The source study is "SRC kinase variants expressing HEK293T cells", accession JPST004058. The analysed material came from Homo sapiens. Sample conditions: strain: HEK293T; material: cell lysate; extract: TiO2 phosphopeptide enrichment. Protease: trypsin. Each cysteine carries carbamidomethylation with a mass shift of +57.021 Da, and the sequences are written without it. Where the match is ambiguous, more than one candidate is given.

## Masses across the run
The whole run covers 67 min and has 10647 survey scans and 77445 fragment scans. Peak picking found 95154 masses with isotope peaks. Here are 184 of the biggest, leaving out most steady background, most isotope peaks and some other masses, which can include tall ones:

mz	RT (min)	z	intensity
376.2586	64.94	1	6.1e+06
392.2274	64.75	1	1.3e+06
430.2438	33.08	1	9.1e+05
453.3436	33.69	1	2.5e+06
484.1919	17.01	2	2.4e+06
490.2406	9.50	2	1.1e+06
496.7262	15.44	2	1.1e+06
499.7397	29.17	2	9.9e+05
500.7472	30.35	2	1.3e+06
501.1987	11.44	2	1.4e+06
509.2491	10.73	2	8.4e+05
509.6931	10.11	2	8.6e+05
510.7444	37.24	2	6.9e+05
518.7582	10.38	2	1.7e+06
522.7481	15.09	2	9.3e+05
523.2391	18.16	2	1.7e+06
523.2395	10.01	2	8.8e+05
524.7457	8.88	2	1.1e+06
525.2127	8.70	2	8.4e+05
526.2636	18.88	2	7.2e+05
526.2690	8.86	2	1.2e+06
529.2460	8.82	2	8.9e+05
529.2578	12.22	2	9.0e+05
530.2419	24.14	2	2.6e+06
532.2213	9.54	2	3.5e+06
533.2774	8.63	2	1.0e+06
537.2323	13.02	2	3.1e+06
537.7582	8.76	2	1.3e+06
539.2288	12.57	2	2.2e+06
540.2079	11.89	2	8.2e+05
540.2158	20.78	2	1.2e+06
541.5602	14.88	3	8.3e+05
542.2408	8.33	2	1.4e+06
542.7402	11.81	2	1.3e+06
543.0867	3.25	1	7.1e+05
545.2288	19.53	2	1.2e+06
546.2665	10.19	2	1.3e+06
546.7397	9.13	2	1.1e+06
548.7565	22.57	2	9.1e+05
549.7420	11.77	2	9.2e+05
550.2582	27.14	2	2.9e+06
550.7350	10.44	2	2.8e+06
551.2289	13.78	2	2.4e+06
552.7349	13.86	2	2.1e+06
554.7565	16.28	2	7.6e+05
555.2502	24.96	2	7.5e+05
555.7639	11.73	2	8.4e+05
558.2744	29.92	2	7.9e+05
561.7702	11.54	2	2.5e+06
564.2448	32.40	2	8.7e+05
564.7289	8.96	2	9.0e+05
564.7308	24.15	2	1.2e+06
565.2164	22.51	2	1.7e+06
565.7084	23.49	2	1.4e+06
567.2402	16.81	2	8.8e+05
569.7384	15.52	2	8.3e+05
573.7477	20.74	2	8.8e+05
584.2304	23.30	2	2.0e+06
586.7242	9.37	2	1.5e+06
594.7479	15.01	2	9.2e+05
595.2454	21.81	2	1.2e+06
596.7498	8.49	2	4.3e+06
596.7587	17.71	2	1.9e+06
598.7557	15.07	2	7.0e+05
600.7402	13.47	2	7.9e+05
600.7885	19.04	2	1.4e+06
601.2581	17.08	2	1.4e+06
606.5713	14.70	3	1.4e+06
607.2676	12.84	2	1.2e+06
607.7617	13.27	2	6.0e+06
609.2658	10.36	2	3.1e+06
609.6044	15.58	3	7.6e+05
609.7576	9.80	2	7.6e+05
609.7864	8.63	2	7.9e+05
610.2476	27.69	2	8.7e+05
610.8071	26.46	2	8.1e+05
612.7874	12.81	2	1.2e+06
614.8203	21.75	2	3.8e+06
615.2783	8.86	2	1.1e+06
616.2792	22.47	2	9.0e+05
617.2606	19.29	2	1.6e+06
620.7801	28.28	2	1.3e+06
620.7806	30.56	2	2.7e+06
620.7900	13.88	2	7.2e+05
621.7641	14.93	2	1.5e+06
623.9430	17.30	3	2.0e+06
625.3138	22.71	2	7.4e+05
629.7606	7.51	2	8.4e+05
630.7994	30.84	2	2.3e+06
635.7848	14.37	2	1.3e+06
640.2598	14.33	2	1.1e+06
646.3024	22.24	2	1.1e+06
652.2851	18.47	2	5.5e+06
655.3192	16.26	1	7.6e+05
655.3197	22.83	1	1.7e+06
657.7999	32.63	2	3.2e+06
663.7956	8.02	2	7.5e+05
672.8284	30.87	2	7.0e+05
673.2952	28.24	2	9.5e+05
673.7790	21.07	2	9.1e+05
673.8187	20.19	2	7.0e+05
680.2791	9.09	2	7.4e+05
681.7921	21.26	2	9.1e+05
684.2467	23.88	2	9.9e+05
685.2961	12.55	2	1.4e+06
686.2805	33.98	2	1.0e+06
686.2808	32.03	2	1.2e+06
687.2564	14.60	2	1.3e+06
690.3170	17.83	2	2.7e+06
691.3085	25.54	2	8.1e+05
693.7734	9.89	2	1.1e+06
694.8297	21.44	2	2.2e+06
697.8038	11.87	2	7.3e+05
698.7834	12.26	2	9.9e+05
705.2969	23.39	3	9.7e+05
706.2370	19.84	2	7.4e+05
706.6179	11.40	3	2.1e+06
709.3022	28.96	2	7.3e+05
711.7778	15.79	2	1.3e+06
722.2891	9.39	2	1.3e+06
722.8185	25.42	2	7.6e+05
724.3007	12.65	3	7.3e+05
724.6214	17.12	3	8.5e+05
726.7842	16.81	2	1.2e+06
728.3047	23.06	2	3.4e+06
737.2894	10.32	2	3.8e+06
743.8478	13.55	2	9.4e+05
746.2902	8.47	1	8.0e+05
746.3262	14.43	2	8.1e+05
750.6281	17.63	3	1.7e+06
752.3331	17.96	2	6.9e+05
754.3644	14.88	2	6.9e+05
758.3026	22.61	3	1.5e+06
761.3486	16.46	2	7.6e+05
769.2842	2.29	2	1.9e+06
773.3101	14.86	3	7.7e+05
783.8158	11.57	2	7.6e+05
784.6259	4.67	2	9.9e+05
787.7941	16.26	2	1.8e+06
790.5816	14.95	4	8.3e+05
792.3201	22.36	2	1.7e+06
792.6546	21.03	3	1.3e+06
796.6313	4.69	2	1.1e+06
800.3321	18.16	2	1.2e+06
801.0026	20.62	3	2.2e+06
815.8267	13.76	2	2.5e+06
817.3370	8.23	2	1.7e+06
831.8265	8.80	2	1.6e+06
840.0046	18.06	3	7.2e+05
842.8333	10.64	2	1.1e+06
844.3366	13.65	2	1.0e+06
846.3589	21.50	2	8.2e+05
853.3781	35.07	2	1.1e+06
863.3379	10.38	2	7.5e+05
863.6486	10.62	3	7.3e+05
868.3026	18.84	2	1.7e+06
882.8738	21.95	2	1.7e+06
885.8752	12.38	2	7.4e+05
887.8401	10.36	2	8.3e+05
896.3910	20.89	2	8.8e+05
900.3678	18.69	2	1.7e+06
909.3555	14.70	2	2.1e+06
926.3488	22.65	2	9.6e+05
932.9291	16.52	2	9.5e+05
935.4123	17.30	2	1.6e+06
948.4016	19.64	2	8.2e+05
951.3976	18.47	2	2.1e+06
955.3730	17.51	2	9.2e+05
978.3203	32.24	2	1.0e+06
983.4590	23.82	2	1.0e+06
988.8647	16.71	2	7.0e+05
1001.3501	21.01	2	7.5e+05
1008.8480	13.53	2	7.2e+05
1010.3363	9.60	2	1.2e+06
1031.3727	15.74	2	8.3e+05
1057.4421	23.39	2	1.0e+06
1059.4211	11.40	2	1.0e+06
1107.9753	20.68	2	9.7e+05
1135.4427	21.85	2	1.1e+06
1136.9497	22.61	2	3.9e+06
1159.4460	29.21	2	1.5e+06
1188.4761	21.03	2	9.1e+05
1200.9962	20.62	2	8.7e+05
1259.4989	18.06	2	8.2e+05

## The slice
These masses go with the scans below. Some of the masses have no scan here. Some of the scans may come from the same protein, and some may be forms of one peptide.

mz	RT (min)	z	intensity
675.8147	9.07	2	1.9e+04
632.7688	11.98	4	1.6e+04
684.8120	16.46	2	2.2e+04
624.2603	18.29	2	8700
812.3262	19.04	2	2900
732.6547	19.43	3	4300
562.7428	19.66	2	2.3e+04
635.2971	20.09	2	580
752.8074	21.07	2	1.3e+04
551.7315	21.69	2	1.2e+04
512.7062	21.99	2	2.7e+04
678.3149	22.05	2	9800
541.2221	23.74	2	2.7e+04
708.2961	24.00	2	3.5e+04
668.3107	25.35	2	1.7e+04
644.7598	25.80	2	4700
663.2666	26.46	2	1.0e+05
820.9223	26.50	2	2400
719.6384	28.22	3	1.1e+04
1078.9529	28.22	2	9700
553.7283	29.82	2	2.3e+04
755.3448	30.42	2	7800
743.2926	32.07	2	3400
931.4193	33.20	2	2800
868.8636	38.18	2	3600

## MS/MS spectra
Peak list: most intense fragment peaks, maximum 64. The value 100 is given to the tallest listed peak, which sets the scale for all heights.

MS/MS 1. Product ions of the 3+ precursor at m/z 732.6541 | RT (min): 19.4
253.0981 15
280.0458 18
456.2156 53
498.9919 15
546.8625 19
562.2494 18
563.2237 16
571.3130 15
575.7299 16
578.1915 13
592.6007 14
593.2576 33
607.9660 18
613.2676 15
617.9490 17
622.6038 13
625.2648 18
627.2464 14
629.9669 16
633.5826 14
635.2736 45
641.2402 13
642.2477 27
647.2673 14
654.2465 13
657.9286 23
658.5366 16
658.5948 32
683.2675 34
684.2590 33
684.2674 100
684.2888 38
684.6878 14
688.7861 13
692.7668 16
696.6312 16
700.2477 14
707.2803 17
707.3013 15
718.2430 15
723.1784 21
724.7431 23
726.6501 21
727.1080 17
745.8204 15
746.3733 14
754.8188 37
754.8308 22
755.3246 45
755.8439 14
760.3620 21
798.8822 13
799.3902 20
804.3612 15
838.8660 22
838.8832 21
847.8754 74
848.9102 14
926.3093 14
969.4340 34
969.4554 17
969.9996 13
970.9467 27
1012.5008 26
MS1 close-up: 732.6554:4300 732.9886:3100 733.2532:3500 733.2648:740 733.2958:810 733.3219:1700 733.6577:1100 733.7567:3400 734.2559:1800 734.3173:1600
Peak labels:
571.3130	y5
726.6501	p-H2O+++
745.8204	y13-H2O++
754.8188	y13++
755.3246	y13++ isotope
798.8822	y15-H3PO4++
799.3902	y15-H3PO4++ isotope
804.3612	y14++
838.8660	y15-H2O++
847.8754	y15++
969.4340	y18++
1012.5008	y9
Candidates: {"EESGVSVSNS(+79.97)QPTNESHSIK": "45%", "EESGVSVS(+79.97)NSQPTNESHSIK": "35%"}

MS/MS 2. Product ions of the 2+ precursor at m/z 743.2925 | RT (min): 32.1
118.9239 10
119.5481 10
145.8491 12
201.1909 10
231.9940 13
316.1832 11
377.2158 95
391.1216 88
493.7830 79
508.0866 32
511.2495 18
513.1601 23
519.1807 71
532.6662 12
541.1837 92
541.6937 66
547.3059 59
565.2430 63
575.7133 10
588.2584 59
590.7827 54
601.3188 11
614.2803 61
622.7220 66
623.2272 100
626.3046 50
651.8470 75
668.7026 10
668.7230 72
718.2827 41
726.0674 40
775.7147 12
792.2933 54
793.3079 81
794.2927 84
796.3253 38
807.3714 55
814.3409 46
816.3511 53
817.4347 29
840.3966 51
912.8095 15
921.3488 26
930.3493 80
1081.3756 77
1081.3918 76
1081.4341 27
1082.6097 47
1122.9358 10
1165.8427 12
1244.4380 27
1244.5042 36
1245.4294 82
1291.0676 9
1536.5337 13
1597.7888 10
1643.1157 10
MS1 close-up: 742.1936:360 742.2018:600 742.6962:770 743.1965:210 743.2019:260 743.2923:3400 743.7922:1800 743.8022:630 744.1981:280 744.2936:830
Peak labels:
519.1807	y3
541.1837	y7++
565.2430	b5
622.7220	y8++
623.2272	y8++ isotope
792.2933	y5
807.3714	b7
921.3488	y6
1081.3756	y7
1244.4380	y8
Candidates: {"GALYCELCY(+79.97)EK": "99%"}

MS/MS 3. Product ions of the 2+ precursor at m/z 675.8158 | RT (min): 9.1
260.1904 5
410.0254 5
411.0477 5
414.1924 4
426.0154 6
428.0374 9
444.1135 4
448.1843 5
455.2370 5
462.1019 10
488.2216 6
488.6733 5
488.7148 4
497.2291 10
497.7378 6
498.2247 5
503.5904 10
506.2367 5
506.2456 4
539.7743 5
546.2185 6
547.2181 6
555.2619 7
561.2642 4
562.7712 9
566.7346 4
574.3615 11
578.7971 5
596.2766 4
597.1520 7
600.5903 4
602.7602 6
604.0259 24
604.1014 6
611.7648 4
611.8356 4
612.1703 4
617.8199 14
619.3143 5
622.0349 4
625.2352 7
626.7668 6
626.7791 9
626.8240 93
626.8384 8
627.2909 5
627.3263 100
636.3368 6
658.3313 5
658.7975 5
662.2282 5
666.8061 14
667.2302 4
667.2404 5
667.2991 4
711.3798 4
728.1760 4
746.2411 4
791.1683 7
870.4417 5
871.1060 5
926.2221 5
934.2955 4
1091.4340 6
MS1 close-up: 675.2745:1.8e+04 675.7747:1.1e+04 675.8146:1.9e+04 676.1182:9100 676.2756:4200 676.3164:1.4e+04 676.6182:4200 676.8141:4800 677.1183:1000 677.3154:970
Peak labels:
455.2370	b5-H3PO4
497.2291	b10-H3PO4++
546.2185	b10++
602.7602	b11++
626.8240	p-H3PO4++
627.3263	p-H3PO4++ isotope
666.8061	p-H2O++
667.2991	p-NH3++
711.3798	y6
1091.4340	b10
Candidates: {"RSAS(+79.97)ASHQADIK": "40%", "RS(+79.97)ASASHQADIK": "35%", "RSASAS(+79.97)HQADIK": "15%"}

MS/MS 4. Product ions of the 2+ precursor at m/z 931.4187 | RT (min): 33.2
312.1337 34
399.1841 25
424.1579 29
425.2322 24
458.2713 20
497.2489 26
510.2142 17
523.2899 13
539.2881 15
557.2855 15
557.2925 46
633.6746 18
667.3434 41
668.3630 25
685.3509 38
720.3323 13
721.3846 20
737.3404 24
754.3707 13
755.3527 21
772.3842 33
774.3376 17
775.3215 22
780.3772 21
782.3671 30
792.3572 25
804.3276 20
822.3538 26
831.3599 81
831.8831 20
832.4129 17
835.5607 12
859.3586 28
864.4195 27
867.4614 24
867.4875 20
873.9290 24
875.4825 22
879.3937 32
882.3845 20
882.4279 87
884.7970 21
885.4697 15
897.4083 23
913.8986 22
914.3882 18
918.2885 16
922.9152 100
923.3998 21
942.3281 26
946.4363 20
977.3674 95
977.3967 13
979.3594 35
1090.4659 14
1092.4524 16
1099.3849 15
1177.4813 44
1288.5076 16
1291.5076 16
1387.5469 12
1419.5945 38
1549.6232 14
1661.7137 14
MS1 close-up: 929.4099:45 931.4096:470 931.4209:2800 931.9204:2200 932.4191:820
Peak labels:
539.2881	b5-H2O
557.2925	b5
667.3434	b6-H2O
685.3509	b6
754.3707	b7-H2O
755.3527	b7-NH3
772.3842	b7
782.3671	y14-H3PO4++
792.3572	y7-H3PO4
822.3538	y14-H2O++
831.3599	y14++
867.4614	b8-H2O
879.3937	y8-H3PO4
882.4279	p-H3PO4++
885.4697	b8
977.3674	y8
1177.4813	y10
1288.5076	y11-NH3
1419.5945	y12
1661.7137	y14
Candidates: {"SLLENQSLSSSCES(+79.97)LK": "35%", "SLLENQSLSSS(+79.97)CESLK": "30%", "SLLENQSLSS(+79.97)SCESLK": "25%"}

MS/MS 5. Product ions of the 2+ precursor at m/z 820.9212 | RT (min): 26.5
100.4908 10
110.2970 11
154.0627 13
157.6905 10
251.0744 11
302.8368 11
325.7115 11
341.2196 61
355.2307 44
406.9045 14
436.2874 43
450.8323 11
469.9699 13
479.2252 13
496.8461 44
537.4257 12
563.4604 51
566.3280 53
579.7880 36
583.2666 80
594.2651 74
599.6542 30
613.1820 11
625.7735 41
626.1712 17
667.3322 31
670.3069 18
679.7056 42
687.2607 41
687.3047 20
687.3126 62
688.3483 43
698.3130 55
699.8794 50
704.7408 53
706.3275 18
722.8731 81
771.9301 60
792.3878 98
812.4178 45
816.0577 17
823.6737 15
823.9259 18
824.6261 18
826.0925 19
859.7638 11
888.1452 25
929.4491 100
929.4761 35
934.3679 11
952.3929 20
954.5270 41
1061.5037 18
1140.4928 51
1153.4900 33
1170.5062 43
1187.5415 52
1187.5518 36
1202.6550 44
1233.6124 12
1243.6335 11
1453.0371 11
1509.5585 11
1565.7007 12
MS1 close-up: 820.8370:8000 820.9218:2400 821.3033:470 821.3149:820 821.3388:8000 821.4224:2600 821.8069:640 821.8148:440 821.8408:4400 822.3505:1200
Peak labels:
341.2196	b3
436.2874	b4-H2O
594.2651	y9++
687.3126	y5
706.3275	y11-NH3++
771.9301	p-H3PO4++
929.4491	y7
954.5270	b8
1170.5062	y9-NH3
1187.5415	y9
Candidates: {"IVQIEENKPY(+79.97)SLK": "85%"}

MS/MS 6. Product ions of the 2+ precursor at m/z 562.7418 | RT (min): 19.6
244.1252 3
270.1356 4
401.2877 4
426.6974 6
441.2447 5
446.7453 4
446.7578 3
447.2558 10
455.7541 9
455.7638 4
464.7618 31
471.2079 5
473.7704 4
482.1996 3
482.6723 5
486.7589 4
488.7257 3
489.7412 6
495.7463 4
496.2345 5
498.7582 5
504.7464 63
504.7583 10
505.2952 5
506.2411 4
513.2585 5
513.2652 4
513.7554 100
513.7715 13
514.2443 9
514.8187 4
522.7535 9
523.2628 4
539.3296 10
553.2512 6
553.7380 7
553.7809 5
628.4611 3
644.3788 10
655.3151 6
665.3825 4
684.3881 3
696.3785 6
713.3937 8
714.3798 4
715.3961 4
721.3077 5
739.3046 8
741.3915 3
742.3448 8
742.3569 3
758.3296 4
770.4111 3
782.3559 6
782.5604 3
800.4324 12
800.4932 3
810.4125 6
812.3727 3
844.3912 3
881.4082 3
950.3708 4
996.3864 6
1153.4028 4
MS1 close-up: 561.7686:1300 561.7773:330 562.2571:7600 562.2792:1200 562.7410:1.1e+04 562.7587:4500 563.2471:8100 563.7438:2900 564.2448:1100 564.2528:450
Peak labels:
401.2877	y3
426.6974	b8-H3PO4++
513.7554	p-H3PO4++
553.7380	p-H2O++
644.3788	y6-H3PO4
655.3151	y5
739.3046	b7-H3PO4
742.3448	y6
950.3708	b8
996.3864	y8
Candidates: {"KS(+79.97)SSSS(+79.97)LLR": "40%", "KS(+79.97)SSS(+79.97)SLLR": "25%", "KSS(+79.97)SSS(+79.97)LLR": "15%", "KSS(+79.97)SS(+79.97)SLLR": "10%"}

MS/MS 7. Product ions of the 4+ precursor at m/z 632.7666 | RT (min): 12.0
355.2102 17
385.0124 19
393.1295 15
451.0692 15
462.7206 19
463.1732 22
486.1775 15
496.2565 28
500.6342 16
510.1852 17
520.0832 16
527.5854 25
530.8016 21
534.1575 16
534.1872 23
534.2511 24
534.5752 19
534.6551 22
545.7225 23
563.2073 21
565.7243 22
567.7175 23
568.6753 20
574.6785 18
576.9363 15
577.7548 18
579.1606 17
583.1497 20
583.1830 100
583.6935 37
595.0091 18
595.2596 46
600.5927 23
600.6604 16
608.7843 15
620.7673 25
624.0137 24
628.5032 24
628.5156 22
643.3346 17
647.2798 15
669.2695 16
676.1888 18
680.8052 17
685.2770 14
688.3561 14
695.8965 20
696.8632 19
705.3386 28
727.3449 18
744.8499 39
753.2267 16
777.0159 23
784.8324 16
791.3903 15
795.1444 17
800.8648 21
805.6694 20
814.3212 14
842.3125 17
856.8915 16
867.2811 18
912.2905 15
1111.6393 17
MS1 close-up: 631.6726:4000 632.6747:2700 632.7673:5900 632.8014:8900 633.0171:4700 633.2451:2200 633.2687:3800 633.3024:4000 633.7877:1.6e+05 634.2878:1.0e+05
Peak labels: none made
Candidates: not identified

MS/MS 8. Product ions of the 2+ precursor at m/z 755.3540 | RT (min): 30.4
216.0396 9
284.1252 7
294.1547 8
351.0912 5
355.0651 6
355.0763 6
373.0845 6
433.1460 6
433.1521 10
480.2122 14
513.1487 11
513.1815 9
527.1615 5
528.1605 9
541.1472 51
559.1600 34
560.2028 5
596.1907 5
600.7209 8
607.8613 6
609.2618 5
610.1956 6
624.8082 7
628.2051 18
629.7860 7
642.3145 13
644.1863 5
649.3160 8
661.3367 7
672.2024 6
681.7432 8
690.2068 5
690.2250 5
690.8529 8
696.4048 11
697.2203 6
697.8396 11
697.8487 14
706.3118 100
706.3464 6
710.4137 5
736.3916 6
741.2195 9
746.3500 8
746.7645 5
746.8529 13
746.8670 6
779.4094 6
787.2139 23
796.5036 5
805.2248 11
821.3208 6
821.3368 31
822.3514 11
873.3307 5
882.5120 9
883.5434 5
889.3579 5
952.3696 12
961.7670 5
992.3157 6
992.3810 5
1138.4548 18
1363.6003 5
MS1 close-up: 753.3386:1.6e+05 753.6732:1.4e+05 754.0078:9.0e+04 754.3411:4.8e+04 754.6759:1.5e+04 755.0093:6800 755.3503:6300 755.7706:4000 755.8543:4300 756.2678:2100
Peak labels:
527.1615	b4
610.1956	b5-H2O
628.2051	b5
649.3160	y11++
696.4048	y6
697.2203	b6-H2O
697.8396	y12++
746.3500	p-H2O++
746.8529	p-NH3++
882.5120	y8
1363.6003	b12
Candidates: {"DPY(+79.97)ATSVGHLIEK": "90%"}

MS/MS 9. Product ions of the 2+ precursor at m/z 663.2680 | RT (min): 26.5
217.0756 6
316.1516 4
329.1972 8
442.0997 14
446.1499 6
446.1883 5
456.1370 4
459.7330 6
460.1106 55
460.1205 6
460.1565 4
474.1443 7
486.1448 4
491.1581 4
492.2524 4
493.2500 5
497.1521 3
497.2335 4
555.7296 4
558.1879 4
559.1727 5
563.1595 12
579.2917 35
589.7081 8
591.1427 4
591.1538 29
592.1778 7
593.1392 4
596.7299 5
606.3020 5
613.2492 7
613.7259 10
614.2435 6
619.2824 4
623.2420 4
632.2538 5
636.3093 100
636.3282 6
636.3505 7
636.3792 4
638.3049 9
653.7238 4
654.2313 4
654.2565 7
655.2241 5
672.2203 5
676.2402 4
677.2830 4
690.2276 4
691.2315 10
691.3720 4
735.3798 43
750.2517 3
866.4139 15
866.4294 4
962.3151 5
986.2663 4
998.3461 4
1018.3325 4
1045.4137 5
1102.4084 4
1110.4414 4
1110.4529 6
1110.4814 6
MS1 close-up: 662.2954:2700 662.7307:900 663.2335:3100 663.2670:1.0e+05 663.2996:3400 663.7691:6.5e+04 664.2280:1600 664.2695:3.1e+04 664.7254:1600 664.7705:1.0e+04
Peak labels:
329.1972	y3
442.0997	b3-H2O
460.1106	b3
474.1443	internal-Y(+79.97)MV
492.2524	y4
563.1595	a4
579.2917	y5
591.1538	b4
619.2824	y6-NH3
636.3093	y6
654.2565	p-H2O++
672.2203	b5-H2O
690.2276	b5
735.3798	y7
866.4139	y8
Candidates: {"TDY(+79.97)MVGSYGPR": "99%"}

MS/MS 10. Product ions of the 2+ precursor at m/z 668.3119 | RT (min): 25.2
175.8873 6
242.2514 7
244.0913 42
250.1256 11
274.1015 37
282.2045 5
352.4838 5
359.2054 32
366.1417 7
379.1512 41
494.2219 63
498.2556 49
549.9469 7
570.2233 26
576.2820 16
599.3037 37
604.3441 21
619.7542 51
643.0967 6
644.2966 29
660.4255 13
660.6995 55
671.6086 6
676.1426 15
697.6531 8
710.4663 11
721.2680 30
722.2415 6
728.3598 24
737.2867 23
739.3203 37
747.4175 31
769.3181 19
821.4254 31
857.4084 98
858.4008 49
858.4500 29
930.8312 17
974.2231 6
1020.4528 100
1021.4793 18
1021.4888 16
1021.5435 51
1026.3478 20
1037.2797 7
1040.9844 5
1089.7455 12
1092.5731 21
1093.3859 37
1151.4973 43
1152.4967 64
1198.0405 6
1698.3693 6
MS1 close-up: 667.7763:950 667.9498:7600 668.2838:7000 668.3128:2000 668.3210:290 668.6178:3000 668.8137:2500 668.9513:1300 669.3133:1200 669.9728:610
Peak labels:
498.2556	y4
599.3037	y5
1020.4528	y8
1151.4973	y9
Candidates: {"AIMYEETTYSK": "99%"}

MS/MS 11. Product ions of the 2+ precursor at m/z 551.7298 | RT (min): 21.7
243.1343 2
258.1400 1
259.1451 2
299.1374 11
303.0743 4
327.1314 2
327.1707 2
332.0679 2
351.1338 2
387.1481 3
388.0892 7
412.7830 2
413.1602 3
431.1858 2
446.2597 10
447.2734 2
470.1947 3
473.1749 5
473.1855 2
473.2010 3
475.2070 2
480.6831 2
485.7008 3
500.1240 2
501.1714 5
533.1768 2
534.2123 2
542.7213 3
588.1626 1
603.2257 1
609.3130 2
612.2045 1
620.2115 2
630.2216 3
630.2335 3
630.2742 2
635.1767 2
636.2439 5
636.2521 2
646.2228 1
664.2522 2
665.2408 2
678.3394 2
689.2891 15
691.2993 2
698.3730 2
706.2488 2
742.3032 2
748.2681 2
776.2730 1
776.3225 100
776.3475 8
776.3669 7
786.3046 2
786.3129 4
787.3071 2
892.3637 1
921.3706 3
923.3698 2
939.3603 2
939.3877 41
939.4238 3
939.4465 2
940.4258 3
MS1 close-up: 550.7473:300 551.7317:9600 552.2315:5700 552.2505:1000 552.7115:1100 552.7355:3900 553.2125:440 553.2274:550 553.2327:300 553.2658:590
Peak labels:
243.1343	internal-LE
258.1400	y2-H2O
299.1374	a2
327.1314	b2
388.0892	internal-SY(+79.97)G
446.2597	y4
470.1947	y7++
501.1714	internal-SY(+79.97)GL
542.7213	p-H2O++
689.2891	y5
776.3225	y6
921.3706	y7-H2O
939.3877	y7
Candidates: {"YYSY(+79.97)GLEK": "98%"}

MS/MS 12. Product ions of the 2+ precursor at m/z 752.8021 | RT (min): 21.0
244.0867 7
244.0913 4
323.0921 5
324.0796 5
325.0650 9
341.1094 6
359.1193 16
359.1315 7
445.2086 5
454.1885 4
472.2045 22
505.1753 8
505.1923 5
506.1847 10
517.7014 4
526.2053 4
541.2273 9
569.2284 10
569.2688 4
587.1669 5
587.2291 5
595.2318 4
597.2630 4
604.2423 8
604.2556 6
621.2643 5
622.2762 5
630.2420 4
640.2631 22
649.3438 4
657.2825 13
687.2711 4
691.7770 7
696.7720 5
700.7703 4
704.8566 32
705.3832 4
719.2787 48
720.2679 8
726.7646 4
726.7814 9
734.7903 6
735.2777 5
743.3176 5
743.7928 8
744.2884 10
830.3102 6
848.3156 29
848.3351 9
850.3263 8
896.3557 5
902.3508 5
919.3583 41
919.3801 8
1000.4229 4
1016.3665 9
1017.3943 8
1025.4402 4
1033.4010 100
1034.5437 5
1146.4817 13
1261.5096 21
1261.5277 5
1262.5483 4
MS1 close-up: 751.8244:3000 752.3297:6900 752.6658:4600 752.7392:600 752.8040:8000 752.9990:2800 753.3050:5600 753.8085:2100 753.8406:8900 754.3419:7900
Peak labels:
244.0913	b2
341.1094	b3-H2O
359.1193	b3
454.1885	b4-H2O
472.2045	b4
505.1753	y3
569.2284	b5-NH3
587.2291	y4-NH3
604.2556	y4
640.2631	b6-NH3
657.2825	b6
687.2711	y11-NH3++
719.2787	y5
743.7928	p-H2O++
744.2884	p-NH3++
830.3102	y6-H2O
848.3156	y6
919.3583	y7
1000.4229	b9
1016.3665	y8-NH3
1033.4010	y8
1146.4817	y9
1261.5096	y10
Candidates: {"NEDLNAEDVY(+79.97)SR": "99%"}

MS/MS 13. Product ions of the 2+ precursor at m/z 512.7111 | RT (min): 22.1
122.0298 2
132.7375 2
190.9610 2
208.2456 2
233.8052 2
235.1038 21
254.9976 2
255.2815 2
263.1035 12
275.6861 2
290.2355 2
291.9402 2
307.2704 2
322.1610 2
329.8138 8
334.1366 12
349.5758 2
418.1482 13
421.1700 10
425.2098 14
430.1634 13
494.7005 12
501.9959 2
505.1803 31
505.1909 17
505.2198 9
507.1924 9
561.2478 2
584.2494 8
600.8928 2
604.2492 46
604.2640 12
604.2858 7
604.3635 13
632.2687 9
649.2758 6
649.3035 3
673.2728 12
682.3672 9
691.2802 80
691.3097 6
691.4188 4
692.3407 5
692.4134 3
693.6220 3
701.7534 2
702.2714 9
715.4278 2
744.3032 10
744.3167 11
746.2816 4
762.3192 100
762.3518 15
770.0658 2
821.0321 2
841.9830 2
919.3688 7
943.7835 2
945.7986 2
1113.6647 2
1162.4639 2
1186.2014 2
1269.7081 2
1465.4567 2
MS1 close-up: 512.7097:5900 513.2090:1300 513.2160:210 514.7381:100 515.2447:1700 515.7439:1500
Peak labels:
235.1038	a2
263.1035	b2
334.1366	b3
421.1700	b4
505.1803	y3
604.2492	y4
673.2728	y5-H2O
691.2802	y5
744.3032	y6-H2O
762.3192	y6
Candidates: {"DFASVY(+79.97)SR": "99%"}

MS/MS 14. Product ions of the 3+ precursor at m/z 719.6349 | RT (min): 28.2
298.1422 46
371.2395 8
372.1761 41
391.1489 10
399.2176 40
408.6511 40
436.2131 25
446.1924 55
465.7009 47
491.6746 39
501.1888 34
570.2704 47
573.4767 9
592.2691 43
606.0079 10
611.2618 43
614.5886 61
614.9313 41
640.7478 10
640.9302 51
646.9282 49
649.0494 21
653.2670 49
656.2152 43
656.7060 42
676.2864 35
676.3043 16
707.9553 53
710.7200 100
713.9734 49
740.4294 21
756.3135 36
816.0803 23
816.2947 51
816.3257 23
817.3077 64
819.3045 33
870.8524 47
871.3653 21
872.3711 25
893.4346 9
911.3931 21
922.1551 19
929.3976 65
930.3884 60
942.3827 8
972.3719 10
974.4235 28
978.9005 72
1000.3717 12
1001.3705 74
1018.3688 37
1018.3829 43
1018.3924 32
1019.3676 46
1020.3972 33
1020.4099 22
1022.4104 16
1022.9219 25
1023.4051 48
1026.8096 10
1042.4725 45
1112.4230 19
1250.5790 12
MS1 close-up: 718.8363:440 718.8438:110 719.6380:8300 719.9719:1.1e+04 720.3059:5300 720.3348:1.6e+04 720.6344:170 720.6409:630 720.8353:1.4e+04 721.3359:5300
Peak labels:
298.1422	b3-H2O
399.2176	y3
408.6511	y6++
570.2704	y9++
614.5886	y14+++
713.9734	p-NH3+++
816.2947	y6
870.8524	y13++
911.3931	y7-H2O
929.3976	y7
978.9005	y15++
1000.3717	b8-H2O
1018.3829	b8
1022.4104	y16++
1042.4725	y8
1250.5790	y10-NH3
Candidates: {"LSDTTEY(+79.97)QPILSSY(+79.97)SHR": "98%"}

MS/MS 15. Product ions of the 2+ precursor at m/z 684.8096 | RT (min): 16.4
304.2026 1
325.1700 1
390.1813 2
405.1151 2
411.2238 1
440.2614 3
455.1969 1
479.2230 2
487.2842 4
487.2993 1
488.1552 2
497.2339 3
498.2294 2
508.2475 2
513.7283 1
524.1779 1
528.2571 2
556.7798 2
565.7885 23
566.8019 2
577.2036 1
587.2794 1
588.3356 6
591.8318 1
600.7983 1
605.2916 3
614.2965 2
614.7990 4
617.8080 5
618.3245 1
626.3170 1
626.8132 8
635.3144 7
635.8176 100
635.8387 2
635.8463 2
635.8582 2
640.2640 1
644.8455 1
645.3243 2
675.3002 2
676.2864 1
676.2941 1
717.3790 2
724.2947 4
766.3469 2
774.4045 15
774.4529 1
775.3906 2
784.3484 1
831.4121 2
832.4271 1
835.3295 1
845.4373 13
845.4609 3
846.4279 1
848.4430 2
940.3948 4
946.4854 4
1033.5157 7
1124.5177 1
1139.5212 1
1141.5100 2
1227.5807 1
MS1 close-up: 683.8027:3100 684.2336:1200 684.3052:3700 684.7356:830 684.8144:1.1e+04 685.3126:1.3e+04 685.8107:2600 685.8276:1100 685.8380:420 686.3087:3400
Peak labels:
405.1151	b4-H2O
487.2842	y5
497.2339	b6-H3PO4
524.1779	b5
556.7798	y12-H2O++
565.7885	y12++
577.2036	b6-H2O
588.3356	y6
635.8176	p-H3PO4++
676.2941	p-NH3++
717.3790	y7
774.4045	y8
784.3484	b9-H3PO4
845.4373	y9
946.4854	y10
1033.5157	y11
1124.5177	b13-H3PO4
Candidates: {"AS(+79.97)PSTAGETPSGVK": "99%"}

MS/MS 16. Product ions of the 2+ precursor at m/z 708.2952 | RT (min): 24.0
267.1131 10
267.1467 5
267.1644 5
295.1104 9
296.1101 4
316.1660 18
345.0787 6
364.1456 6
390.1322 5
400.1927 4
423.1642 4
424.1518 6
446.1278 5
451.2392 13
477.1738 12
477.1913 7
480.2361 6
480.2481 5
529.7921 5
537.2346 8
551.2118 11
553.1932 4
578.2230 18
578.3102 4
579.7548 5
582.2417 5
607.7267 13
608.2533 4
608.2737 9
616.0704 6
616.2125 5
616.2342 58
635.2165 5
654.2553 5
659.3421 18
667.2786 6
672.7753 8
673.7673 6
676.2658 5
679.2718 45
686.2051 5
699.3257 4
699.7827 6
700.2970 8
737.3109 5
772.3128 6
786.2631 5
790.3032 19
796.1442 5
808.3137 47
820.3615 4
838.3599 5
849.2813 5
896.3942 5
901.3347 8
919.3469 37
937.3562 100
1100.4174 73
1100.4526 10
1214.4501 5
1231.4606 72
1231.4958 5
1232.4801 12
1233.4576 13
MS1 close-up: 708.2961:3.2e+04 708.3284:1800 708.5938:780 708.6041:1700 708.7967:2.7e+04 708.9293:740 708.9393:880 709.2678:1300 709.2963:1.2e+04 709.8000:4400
Relative to scan 10, this peptide measures about 79.97 Da heavier. Shifted by that mass: that scan's y4 to 578.2230, y5 to 679.2718, y8 to 1100.4174, y9 to 1231.4606.
Peak labels:
295.1104	internal-MY
316.1660	b3
424.1518	internal-MYE
477.1738	y3
537.2346	internal-IMYE
553.1932	internal-MYEE
578.2230	y4
607.7267	y9-NH3++
608.2737	b5
616.2342	y9++
672.7753	y10++
679.2718	y5
699.7827	p-NH3++
737.3109	b6
790.3032	y6-H2O
808.3137	y6
820.3615	b7-H2O
838.3599	b7
919.3469	y7-H2O
937.3562	y7
1100.4174	y8
1231.4606	y9
Candidates: {"AIMYEETTY(+79.97)SK": "99%"}

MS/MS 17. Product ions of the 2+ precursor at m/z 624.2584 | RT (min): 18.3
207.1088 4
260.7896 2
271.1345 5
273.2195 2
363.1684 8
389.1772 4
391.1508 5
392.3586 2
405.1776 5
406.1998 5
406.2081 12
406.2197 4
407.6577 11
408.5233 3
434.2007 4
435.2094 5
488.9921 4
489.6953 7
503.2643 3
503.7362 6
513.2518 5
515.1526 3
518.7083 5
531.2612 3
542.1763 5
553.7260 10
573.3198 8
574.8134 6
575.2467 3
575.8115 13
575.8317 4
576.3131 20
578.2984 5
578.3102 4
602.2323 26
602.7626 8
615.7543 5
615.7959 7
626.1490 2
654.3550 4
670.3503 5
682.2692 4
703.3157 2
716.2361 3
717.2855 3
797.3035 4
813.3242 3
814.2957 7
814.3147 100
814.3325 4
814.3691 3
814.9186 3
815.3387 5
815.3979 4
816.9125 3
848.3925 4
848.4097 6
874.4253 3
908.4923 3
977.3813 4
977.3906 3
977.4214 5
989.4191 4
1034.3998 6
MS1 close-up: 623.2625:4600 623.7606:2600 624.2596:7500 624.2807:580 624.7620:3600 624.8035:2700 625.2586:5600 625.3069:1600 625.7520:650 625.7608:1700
Peak labels:
363.1684	internal-AAGY
406.2081	a5
407.6577	y6++
434.2007	b5
503.2643	a6
513.2518	b6-H2O
531.2612	b6
602.2323	y4
615.7543	p-NH3++
814.3147	y6
977.3813	y7
1034.3998	y8
Candidates: {"AAAGYPDPY(+79.97)SR": "98%"}

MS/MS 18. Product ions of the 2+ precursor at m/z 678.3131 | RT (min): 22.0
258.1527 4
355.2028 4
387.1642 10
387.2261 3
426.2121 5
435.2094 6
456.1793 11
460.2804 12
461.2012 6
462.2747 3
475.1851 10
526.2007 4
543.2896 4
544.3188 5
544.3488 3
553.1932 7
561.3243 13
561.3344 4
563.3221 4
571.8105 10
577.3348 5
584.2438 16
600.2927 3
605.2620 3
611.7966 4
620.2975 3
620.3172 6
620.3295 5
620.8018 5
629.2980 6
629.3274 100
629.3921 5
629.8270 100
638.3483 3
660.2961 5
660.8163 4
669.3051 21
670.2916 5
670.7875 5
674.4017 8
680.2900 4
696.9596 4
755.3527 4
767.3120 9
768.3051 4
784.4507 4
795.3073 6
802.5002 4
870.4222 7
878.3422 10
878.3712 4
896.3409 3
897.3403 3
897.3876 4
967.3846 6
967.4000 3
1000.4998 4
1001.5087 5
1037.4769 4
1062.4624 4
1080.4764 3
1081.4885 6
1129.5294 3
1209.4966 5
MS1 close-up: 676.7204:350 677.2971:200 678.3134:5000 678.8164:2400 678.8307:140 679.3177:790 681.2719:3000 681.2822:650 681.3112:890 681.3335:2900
Peak labels:
387.1642	b3
435.2094	b8-H3PO4++
456.1793	b4-H3PO4
460.2804	y4
475.1851	b8-H2O++
561.3243	y5
571.8105	y10-H3PO4++
584.2438	b5-H3PO4
605.2620	b10++
611.7966	y10-H2O++
620.8018	y10++
629.3274	p-H3PO4++
629.8270	p-H3PO4++ isotope
669.3051	p-H2O++
674.4017	y6
767.3120	a6
784.4507	y7-H2O
795.3073	b6
878.3422	b7-H2O
896.3409	b7
897.3403	b7 isotope
967.3846	b8
1062.4624	b9-H2O
1080.4764	b9
1209.4966	b10
Candidates: {"DRDS(+79.97)QITAIEK": "99%"}

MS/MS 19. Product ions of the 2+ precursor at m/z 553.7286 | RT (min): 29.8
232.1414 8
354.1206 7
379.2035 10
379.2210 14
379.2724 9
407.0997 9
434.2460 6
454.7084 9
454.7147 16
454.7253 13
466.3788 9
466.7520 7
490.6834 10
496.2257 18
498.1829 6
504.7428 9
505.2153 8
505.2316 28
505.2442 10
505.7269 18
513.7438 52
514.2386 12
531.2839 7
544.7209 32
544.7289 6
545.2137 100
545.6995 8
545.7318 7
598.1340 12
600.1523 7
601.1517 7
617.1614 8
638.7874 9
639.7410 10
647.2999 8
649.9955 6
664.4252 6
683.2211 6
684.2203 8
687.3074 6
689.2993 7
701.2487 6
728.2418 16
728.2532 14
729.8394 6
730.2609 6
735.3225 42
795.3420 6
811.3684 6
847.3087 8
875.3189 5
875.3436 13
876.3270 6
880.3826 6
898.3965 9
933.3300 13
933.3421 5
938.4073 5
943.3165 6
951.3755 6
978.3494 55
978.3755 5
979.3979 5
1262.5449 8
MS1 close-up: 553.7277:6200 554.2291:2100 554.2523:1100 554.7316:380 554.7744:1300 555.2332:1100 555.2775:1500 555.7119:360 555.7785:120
Peak labels:
232.1414	y2
354.1206	b2-H2O
379.2035	y3
504.7428	p-H3PO4++
505.2442	p-H3PO4++ isotope
544.7209	p-H2O++
545.2137	p-NH3++
598.1340	b3-NH3
600.1523	internal-Y(+79.97)Y(+79.97)L
728.2418	b4
735.3225	y5
875.3189	b5
876.3270	b5 isotope
978.3494	y6
Candidates: {"KY(+79.97)Y(+79.97)LFGR": "99%"}

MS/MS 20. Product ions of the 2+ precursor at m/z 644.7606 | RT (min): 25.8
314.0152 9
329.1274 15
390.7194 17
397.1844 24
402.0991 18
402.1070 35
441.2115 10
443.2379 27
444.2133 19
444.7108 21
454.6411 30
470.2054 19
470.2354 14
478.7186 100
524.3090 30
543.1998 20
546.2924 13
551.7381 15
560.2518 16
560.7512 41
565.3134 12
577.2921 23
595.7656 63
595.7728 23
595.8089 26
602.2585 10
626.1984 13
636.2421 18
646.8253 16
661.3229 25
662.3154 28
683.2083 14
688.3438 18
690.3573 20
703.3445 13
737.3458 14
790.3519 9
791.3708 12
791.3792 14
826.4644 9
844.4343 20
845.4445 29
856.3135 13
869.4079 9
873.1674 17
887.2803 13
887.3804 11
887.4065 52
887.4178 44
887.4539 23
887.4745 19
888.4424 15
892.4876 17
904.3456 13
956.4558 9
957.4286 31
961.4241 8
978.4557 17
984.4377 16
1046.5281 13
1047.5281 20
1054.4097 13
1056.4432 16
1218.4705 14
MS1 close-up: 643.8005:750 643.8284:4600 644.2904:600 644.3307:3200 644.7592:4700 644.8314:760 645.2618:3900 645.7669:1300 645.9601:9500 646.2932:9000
Peak labels:
402.1070	b3
444.2133	y7++
444.7108	y7++ isotope
478.7186	y8-H3PO4++
546.2924	y4
560.2518	y9-H3PO4++
595.7728	p-H3PO4++
636.2421	p-NH3++
661.3229	y5
790.3519	y6
856.3135	b7
869.4079	y7-H2O
887.3804	b8-H3PO4
887.4065	y7
1054.4097	y8
Candidates: {"AYS(+79.97)PEDLEER": "99%"}

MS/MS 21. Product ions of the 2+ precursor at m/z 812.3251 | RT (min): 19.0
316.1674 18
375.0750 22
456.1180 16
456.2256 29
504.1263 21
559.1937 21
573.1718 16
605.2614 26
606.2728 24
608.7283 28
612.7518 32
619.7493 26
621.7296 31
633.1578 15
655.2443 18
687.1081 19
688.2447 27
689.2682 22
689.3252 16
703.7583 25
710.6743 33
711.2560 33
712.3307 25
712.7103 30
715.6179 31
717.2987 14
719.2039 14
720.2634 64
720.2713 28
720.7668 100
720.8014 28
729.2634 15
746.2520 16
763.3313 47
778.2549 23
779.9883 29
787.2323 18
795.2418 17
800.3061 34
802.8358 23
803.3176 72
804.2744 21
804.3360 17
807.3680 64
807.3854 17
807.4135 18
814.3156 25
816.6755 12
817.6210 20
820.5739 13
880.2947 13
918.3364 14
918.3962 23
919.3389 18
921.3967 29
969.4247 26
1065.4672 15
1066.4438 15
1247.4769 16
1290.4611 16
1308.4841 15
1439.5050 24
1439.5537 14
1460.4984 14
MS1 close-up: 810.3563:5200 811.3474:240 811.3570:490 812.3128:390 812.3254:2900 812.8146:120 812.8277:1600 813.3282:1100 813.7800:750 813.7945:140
Compared with scan 16, this peptide measures about 208.06 Da heavier. The peaks in common include that scan's b3. Shifted by that mass, divided by the ion's charge: scan 16's y8 to 1308.4841 (y9 here), y9 to 1439.5050 (y10 here), y9++ to 720.2634 (y10++ here).
Peak labels:
316.1674	b3
559.1937	b4
605.2614	y4
688.2447	b5
711.2560	y10-H2O++
720.2634	y10++
720.7668	y10++ isotope
763.3313	p-H3PO4++
803.3176	p-H2O++
807.3680	y6
918.3364	b7
918.3962	y7-H2O
1065.4672	y8
1290.4611	y9-H2O
1308.4841	y9
1439.5050	y10
1460.4984	b11-NH3
Candidates: {"AIMY(+79.97)EETTY(+79.97)SKK": "99%"}

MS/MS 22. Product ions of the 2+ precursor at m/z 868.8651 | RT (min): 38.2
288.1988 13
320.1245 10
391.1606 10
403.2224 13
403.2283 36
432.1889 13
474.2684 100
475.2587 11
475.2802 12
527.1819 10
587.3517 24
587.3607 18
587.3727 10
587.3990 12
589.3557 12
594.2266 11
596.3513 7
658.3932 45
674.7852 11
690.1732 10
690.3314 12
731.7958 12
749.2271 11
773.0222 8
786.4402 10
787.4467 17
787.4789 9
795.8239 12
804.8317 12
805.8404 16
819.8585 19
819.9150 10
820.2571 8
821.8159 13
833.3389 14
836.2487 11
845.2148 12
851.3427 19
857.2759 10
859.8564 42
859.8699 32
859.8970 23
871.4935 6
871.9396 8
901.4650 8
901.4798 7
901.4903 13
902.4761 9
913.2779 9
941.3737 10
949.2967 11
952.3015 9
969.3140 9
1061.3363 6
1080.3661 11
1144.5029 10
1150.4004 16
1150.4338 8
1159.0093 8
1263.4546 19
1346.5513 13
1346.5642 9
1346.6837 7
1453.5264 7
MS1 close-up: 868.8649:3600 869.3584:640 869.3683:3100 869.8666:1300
Peak labels:
288.1988	y2
320.1245	internal-GFD
391.1606	b4
403.2283	y3
474.2684	y4
587.3517	y5
658.3932	y6
786.4402	y7
795.8239	y13-H2O++
804.8317	y13++
819.8585	p-H3PO4++
833.3389	y14++
836.2487	b7
859.8564	p-H2O++
901.4798	y8
1061.3363	b9-H2O
1144.5029	y9
1263.4546	b11
1346.5642	y11
Candidates: {"AGFDSDY(+79.97)DQALADIR": "99%"}

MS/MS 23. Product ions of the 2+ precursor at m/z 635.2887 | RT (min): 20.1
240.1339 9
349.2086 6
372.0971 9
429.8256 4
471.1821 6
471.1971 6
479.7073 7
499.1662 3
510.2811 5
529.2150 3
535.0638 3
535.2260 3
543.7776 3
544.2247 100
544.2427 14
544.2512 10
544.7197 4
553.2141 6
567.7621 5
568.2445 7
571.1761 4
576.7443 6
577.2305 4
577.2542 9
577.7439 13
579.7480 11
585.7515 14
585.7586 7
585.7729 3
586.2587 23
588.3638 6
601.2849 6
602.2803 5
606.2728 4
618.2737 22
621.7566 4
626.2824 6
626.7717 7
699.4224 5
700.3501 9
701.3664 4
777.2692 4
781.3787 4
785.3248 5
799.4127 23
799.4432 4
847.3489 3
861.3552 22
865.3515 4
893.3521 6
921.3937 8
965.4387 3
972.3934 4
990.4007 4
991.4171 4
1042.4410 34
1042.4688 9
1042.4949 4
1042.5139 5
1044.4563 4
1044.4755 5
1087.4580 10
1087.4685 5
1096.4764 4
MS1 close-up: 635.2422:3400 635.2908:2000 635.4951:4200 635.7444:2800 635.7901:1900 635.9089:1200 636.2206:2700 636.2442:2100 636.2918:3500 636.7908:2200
Peak labels:
553.2141	b4-NH3
576.7443	y9-H2O++
577.2305	y9-NH3++
585.7515	y9++
601.2849	y5
626.2824	p-H2O++
626.7717	p-NH3++
700.3501	y6
799.4127	y7
921.3937	b7
1042.4410	y8
Candidates: {"VQY(+79.97)VVDHAMK": "99%"}

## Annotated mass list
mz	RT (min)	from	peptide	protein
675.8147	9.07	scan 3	RSAS(+79.97)ASHQADIK (site uncertain)	LBR
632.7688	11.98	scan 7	unassigned	-
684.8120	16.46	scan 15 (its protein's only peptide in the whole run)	AS(+79.97)PSTAGETPSGVK	EIF2B4 (rests on one peptide)
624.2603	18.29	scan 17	AAAGYPDPY(+79.97)SR	EPPK1
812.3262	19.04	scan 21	AIMY(+79.97)EETTY(+79.97)SKK	MSH6
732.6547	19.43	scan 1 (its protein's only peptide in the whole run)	EESGVSVSNS(+79.97)QPTNESHSIK (site uncertain)	SLC29A1 (rests on one peptide)
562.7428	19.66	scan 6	KS(+79.97)SSSS(+79.97)LLR (site uncertain)	TMEM237
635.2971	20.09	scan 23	VQY(+79.97)VVDHAMK	ANAPC1
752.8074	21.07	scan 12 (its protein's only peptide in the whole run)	NEDLNAEDVY(+79.97)SR	CYP51A1 (rests on one peptide)
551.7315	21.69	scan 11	YYSY(+79.97)GLEK	LARP1
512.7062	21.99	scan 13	DFASVY(+79.97)SR	SGSM3
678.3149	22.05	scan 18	DRDS(+79.97)QITAIEK	PAF1
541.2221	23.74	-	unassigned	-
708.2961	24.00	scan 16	AIMYEETTY(+79.97)SK	MSH6
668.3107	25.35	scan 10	AIMYEETTYSK	MSH6
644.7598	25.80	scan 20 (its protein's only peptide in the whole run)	AYS(+79.97)PEDLEER	GEMIN6 (rests on one peptide)
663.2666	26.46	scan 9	TDY(+79.97)MVGSYGPR	ARHGDIA
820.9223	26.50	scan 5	IVQIEENKPY(+79.97)SLK	ZNF292
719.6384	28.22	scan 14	LSDTTEY(+79.97)QPILSSY(+79.97)SHR	RPRD2
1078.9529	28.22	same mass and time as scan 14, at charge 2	LSDTTEY(+79.97)QPILSSY(+79.97)SHR	RPRD2
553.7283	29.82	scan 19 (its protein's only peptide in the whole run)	KY(+79.97)Y(+79.97)LFGR	PPP1R8 (rests on one peptide)
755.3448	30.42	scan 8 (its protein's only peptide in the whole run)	DPY(+79.97)ATSVGHLIEK	TOM1L1 (rests on one peptide)
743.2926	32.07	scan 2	GALYCELCY(+79.97)EK	PDLIM5
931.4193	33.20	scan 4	SLLENQSLSSSCES(+79.97)LK (site uncertain)	GOLGB1
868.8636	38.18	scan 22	AGFDSDY(+79.97)DQALADIR	MSH6

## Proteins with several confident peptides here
- Scans 10, 16, 21 and 22: 3 peptides of DNA mismatch repair protein Msh6 (MSH6, P52701). These scans cover residues 842-853 and 931-945 of its 1360 residues.